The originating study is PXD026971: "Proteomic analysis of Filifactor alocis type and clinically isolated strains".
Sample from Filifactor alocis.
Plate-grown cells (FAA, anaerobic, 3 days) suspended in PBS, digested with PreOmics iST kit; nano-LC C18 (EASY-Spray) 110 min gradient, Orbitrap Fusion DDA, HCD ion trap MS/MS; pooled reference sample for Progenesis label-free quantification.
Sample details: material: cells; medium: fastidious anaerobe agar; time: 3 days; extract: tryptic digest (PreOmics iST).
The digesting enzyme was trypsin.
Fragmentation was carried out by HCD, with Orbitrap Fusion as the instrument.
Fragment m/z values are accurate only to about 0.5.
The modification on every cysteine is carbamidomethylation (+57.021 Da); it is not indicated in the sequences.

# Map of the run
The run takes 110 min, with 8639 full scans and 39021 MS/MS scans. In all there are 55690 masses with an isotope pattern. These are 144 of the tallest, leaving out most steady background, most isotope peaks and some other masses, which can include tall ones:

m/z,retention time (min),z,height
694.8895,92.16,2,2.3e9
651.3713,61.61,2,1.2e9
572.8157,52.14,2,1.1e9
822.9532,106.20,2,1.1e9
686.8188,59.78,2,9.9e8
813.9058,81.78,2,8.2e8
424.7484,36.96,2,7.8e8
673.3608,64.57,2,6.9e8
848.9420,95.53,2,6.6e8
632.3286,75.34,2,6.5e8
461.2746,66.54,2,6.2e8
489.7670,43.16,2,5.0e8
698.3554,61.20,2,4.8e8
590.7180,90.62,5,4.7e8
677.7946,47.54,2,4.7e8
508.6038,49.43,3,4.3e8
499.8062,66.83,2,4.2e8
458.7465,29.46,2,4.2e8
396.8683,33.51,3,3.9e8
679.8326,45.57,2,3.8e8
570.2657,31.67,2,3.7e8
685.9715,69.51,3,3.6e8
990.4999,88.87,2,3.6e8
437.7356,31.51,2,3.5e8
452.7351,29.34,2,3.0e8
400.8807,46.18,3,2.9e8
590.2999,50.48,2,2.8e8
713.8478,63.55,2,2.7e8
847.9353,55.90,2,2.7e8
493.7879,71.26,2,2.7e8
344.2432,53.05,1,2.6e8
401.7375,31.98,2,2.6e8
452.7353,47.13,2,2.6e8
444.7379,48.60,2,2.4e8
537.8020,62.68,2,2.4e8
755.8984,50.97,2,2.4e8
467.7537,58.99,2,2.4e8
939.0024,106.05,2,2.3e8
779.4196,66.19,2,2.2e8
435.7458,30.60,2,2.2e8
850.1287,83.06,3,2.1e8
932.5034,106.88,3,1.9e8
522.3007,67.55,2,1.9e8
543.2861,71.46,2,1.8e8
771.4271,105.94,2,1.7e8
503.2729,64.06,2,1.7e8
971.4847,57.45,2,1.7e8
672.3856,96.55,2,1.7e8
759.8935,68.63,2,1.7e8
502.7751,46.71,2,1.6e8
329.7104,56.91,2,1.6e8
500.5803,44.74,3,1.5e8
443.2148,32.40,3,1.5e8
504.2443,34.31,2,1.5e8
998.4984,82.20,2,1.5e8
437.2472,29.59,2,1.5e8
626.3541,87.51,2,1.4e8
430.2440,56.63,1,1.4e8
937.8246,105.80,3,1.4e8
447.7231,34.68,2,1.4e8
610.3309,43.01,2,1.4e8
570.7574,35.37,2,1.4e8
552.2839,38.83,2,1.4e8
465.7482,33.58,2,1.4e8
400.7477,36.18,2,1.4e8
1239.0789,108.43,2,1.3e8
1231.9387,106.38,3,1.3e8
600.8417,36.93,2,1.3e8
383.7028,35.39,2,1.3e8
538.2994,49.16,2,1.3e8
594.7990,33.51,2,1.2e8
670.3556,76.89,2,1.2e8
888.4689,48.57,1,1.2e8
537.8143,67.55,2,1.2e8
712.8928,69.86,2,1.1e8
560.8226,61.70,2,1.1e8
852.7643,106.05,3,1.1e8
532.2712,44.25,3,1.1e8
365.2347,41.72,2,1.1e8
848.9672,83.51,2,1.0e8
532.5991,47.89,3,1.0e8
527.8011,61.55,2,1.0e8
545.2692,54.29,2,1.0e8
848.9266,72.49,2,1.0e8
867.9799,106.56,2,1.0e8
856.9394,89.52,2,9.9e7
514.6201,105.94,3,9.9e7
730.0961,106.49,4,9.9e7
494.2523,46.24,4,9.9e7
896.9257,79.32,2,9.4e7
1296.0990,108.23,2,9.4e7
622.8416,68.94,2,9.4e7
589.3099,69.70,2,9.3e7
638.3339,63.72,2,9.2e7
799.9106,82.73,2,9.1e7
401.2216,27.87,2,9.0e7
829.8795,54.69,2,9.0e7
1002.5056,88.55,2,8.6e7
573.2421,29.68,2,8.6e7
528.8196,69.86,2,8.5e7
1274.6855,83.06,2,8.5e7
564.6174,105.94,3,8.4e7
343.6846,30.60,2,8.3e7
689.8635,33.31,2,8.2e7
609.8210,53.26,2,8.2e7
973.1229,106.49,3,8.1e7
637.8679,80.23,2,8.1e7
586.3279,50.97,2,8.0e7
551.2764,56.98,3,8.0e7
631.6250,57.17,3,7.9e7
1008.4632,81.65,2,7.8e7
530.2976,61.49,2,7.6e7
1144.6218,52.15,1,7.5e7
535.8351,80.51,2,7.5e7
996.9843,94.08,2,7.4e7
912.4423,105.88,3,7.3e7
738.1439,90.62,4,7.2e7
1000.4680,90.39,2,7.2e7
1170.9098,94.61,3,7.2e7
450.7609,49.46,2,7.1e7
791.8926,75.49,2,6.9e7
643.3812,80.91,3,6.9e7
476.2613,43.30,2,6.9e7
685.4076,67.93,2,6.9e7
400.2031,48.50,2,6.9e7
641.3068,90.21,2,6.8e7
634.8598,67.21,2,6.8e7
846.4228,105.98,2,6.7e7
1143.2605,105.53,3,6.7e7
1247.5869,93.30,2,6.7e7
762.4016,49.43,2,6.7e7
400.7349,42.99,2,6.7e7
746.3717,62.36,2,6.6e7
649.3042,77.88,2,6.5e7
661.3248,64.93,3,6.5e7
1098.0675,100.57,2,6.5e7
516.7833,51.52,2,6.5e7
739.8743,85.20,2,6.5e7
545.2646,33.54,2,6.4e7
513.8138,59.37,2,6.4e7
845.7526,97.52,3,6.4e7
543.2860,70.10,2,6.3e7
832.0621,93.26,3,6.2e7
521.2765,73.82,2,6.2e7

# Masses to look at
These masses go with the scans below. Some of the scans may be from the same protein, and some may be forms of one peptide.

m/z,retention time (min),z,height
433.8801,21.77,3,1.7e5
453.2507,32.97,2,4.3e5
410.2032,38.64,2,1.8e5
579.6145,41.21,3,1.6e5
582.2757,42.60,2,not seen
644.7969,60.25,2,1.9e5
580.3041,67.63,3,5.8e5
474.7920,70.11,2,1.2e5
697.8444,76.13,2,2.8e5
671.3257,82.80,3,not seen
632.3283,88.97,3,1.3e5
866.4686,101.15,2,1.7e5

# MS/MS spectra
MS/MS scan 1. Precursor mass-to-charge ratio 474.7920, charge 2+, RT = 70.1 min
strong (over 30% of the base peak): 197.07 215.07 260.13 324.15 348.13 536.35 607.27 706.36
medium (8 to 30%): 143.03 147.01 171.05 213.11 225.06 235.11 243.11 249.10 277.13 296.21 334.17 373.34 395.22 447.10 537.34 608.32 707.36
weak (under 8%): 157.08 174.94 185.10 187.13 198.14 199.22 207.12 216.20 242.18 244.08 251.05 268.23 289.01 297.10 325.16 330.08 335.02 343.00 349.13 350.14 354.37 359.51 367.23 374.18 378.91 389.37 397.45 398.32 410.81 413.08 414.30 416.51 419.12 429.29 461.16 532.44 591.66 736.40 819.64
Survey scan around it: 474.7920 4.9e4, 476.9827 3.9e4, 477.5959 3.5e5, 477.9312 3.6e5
Labelled peaks:
- y5, 607.27
- y6, 706.36
- a2, 215.07
- y4, 536.35
- y2, 260.13
- b3-H2O, 324.15
- y5 13C, 608.32
- y1, 147.01
- y6 13C, 707.36
- b4-H2O, 395.22
- y3, 373.34
- b2, 243.11
- b2-H2O, 225.06
- y4 13C, 537.34
- y2-H2O, 242.18
- y3 13C, 374.18
Best candidate: ELVAYLIK
How sure: 99%
Protein: Na/Pi-cotransporter II-like protein (HMPREF0389_00283, D6GRS7)

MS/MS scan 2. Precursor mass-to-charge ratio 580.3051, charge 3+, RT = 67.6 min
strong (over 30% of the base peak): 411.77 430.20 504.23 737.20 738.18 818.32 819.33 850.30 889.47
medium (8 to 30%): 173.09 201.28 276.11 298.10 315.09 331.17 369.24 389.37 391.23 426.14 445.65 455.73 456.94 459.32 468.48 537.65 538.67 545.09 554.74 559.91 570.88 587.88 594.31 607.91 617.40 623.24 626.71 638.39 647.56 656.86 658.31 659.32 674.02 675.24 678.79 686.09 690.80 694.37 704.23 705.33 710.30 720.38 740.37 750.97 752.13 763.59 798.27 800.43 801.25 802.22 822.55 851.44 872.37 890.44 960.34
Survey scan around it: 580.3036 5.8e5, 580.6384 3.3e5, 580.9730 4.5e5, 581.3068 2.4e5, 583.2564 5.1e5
Labelled peaks:
- b7, 737.20
- y7, 818.32
- b7 13C, 738.18
- b8, 850.30
- y8, 889.47
- y4, 504.23
- y7 13C, 819.33
- y6, 704.23
- y8 13C, 890.44
- y5, 617.40
- y2, 276.11
- b6, 623.24
- b8 13C, 851.44
- b7++, 369.24
- y3, 391.23
Best candidate: VSDHALNIANSILDEK
How sure: 99%
Protein: Na/Pi-cotransporter II-like protein (HMPREF0389_00283, D6GRS7)

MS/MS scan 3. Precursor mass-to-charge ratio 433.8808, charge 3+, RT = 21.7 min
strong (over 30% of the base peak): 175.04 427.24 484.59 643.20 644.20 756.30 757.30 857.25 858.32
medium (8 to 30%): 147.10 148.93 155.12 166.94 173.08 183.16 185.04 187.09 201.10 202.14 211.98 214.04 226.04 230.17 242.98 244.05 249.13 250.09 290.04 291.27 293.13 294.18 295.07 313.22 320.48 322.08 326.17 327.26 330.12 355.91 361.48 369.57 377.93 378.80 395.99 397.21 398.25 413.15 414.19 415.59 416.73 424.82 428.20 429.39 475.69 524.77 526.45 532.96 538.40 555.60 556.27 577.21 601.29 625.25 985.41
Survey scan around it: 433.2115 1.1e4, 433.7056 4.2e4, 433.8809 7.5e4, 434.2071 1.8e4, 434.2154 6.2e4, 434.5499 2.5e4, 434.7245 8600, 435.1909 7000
Labelled peaks:
- y5, 643.20
- y6, 756.30
- y7, 857.25
- y3, 427.24
- y7 13C, 858.32
- y1, 175.04
- y5 13C, 644.20
- y6 13C, 757.30
- a2, 173.08
- y2, 290.04
- y5++, 322.08
- y6++, 378.80
- y4, 556.27
- b2, 201.10
- y7++, 429.39
- y8, 985.41
- y3 13C, 428.20
Best candidate: LSNQTISEHDR
How sure: 99%
Protein: Na/Pi-cotransporter II-like protein (HMPREF0389_00283, D6GRS7)

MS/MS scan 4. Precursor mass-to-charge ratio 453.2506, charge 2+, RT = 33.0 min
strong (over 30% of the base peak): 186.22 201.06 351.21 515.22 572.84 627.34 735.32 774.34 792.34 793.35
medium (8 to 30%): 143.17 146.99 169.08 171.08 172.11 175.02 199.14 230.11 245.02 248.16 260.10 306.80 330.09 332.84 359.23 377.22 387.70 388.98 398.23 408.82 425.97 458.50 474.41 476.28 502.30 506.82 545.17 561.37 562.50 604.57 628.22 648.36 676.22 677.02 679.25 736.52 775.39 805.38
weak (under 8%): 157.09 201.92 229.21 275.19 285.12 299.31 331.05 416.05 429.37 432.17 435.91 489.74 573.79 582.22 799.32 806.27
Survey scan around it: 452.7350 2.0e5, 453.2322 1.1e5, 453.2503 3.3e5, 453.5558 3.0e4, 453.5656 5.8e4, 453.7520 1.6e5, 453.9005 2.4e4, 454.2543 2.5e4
Labelled peaks:
- y8, 792.34
- y7, 735.32
- y8 13C, 793.35
- y3, 359.23
- y2, 260.10
- b2, 171.08
- a3, 230.11
- y1, 146.99
- y6, 648.36
- y5, 561.37
- b5, 432.17
Best candidate: LGSSSDVIK
How sure: 99%
Protein: Lipoprotein (HMPREF0389_00872, D6GQ97)

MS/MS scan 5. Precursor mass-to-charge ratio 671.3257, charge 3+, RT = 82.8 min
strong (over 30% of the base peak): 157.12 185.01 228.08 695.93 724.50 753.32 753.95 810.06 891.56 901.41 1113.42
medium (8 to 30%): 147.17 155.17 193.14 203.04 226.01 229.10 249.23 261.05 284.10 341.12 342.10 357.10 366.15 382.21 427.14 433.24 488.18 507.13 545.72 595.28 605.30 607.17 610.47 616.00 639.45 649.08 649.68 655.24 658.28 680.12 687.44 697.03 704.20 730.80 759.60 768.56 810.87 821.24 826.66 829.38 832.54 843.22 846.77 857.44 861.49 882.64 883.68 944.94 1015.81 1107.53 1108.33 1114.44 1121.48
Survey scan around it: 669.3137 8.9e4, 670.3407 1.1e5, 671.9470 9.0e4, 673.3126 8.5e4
Labelled peaks:
- y12++, 753.32
- y11++, 695.93
- y13++, 810.06
- y14++ or b7, 891.56
- a3, 366.15
- b4, 507.13
- y10++, 639.45
- y9, 1121.48
- a2, 203.04
- y1, 147.17
Best candidate: DDYIDIREENVENFIK
How sure: 40%
Protein: Lipoprotein (HMPREF0389_00872, D6GQ97), if the peptide is right

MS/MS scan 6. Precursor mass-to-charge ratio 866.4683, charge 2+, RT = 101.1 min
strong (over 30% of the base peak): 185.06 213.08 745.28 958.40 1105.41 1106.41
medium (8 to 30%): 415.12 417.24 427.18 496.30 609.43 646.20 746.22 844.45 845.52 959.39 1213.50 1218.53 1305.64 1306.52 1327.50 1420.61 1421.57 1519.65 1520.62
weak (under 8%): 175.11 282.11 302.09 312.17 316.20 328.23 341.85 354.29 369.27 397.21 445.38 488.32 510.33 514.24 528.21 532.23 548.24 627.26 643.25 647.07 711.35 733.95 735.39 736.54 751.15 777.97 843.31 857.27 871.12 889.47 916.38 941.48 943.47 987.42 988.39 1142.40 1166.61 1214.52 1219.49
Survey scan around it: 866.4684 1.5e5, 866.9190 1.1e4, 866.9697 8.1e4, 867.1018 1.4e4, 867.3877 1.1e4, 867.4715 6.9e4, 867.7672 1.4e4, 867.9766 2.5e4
Labelled peaks:
- y9, 1105.41
- y8, 958.40
- y6, 745.28
- a2, 185.06
- b2, 213.08
- y9 13C, 1106.41
- y12, 1420.61
- y11, 1305.64
- y5, 646.20
- y13, 1519.65
- y13 13C, 1520.62
- y7, 844.45
- y8 13C, 959.39
- y3, 417.24
- y6 13C, 746.22
- y10, 1218.53
- b4, 427.18
- y12 13C, 1421.57
- y11 13C, 1306.52
- y7 13C, 845.52
- b5-H2O, 496.30
- b3, 312.17
- b9, 987.42
- y1, 175.11
- y10 13C, 1219.49
- y5 13C, 647.07
- y4, 532.23
- b5, 514.24
- b9 13C, 988.39
- b6, 627.26
- y8-NH3, 941.48
Best candidate: VIVDSLFNVVNDIER
How sure: 99%
Protein: Na/Pi-cotransporter II-like protein (HMPREF0389_00283, D6GRS7)

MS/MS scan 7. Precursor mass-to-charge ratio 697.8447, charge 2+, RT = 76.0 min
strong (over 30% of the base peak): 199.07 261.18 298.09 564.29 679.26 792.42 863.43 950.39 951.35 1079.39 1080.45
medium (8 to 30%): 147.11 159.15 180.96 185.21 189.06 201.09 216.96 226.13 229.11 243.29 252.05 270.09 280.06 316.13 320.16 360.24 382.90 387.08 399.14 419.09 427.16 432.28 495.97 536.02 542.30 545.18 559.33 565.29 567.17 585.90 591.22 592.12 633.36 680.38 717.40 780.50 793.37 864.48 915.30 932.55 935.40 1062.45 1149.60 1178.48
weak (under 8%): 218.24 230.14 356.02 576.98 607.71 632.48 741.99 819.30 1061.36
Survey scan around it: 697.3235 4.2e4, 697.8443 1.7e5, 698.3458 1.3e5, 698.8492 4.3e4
Labelled peaks:
- y9, 950.39
- y10, 1079.39
- y7, 792.42
- y8, 863.43
- y10 13C, 1080.45
- b3-H2O, 298.09
- y5, 564.29
- y9 13C, 951.35
- y6, 679.26
- y2, 261.18
- b2-H2O, 199.07
- b2, 216.96
- y7 13C, 793.37
- b3, 316.13
- y11, 1178.48
- a2, 189.06
- y8 13C, 864.48
- b4-H2O, 427.16
- y3, 360.24
- y1, 147.11
- y6 13C, 680.38
- y12++, 633.36
- y10-NH3, 1062.45
- y5 13C, 565.29
- y8++, 432.28
- y10-H2O, 1061.36
Best candidate: ESVESALDGFVNK
How sure: 99%
Protein: Na/Pi-cotransporter II-like protein (HMPREF0389_00283, D6GRS7)

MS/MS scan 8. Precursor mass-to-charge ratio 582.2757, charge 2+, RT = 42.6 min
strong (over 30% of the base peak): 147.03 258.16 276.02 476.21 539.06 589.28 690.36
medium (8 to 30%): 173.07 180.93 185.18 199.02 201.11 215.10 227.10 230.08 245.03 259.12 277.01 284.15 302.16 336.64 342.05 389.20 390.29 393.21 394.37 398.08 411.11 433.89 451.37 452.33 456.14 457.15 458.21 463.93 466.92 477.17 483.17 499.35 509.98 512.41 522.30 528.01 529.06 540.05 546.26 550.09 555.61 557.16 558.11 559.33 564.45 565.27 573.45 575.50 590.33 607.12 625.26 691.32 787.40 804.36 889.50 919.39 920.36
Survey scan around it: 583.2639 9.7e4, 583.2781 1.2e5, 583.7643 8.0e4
Labelled peaks:
- y4, 476.21
- y5, 589.28
- y6, 690.36
- y1, 147.03
- y2, 276.02
- b5-H2O, 557.16
- y3, 389.20
- y4 13C, 477.17
- y8, 919.39
- y7-NH3, 787.40
- y7, 804.36
- y8 13C, 920.36
- b4-H2O, 456.14
- y5 13C, 590.33
- y4-H2O, 458.21
- y6 13C, 691.32
- b2, 245.03
- b3-H2O, 342.05
- y3 13C, 390.29
- parent-H2O++, 573.45
Best candidate: EDDNTLSIEK
How sure: 99%
Protein: Lipoprotein (HMPREF0389_00872, D6GQ97)

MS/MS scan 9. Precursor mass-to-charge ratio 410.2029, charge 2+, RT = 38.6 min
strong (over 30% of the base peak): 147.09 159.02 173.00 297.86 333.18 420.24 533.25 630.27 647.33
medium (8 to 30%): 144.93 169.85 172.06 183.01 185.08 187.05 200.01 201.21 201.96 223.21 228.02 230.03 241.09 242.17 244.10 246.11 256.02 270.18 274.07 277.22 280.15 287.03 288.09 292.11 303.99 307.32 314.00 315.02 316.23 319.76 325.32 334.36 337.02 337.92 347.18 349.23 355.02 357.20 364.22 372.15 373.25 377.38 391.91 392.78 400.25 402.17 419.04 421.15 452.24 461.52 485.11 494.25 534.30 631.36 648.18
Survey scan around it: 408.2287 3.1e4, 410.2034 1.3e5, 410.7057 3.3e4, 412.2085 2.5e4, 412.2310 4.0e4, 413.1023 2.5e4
Labelled peaks:
- y1, 147.09
- y3, 420.24
- immonium W, 159.02
- y2, 333.18
- b2, 173.00
- y4, 533.25
- y5, 647.33
- b3, 287.03
- y3 13C, 421.15
- y5 13C, 648.18
- y4 13C, 534.30
- b4, 400.25
Best candidate: GDNLSWK
How sure: 99%
Protein: Lipoprotein (HMPREF0389_00872, D6GQ97)

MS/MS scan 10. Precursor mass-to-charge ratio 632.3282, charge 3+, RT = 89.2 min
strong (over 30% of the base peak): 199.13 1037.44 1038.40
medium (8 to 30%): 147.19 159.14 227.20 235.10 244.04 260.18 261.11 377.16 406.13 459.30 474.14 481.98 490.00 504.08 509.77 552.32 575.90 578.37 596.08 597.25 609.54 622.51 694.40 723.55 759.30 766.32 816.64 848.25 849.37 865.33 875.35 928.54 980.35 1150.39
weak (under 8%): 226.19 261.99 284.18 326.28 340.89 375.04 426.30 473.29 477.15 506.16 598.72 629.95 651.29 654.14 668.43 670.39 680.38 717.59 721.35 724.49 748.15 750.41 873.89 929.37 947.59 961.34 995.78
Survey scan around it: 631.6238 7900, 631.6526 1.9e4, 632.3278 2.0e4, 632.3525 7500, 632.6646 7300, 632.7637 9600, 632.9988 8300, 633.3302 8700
Labelled peaks: no assignments
Best candidate: no reliable match

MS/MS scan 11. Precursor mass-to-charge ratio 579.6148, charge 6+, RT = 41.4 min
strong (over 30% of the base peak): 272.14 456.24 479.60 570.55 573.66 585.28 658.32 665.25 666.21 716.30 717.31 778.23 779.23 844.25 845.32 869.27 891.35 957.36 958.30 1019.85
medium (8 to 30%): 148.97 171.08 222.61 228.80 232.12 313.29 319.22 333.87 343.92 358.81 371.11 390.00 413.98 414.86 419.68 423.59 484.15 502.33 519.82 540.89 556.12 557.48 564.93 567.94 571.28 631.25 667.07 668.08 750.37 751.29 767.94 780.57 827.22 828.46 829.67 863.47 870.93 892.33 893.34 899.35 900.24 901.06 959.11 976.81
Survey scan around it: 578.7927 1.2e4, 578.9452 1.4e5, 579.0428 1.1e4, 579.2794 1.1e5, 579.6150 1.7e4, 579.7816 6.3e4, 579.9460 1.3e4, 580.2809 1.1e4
Labelled peaks: no assignments
Best candidate: not identified

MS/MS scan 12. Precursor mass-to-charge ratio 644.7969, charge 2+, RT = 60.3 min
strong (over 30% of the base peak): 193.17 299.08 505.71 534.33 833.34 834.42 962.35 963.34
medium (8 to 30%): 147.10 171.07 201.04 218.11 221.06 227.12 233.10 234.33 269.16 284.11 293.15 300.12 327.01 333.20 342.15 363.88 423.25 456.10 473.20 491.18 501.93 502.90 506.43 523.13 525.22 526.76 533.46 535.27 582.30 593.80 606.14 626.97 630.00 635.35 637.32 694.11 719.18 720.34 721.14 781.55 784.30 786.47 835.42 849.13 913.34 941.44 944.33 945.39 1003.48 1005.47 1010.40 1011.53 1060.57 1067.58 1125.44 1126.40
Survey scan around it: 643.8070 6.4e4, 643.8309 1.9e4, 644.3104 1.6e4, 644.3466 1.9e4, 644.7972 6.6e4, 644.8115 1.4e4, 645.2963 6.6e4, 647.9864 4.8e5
Labelled peaks:
- a2, 299.08
- y8, 962.35
- y8 13C, 963.34
- y7, 833.34
- y1, 147.10
- y6, 720.34
- b2, 327.01
- y9, 1125.44
- y4, 491.18
- y4-H2O, 473.20
- b3, 456.10
- y6 13C, 721.14
- y9 13C, 1126.40
- y2, 333.20
- y5, 606.14
Best candidate: YYELNDGTWK
How sure: 99%
Protein: Lipoprotein (HMPREF0389_00872, D6GQ97)

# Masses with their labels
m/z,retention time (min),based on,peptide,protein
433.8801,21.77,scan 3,LSNQTISEHDR,Na/Pi-cotransporter II-like protein (D6GRS7)
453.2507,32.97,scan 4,LGSSSDVIK,Lipoprotein (D6GQ97)
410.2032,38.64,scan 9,GDNLSWK,Lipoprotein (D6GQ97)
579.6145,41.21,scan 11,unassigned,-
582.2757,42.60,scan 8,EDDNTLSIEK,Lipoprotein (D6GQ97)
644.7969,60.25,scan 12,YYELNDGTWK,Lipoprotein (D6GQ97)
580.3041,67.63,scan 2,VSDHALNIANSILDEK,Na/Pi-cotransporter II-like protein (D6GRS7)
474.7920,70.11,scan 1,ELVAYLIK,Na/Pi-cotransporter II-like protein (D6GRS7)
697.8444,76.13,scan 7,ESVESALDGFVNK,Na/Pi-cotransporter II-like protein (D6GRS7)
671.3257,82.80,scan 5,DDYIDIREENVENFIK (only a guess),"Lipoprotein (D6GQ97), if the peptide is right"
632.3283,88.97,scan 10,unassigned,-
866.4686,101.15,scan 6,VIVDSLFNVVNDIER,Na/Pi-cotransporter II-like protein (D6GRS7)

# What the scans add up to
- Scans 1, 2, 3, 6 and 7: 5 peptides of Na/Pi-cotransporter II-like protein (HMPREF0389_00283, D6GRS7). These scans cover residues 353-365, 386-419 and 523-538 of its 538 residues.
- Scans 4, 8, 9 and 12: 4 peptides of Lipoprotein (HMPREF0389_00872, D6GQ97). These scans cover residues 25-34, 42-48, 114-122 and 147-156 of its 220 residues. Scan 5 may belong here too.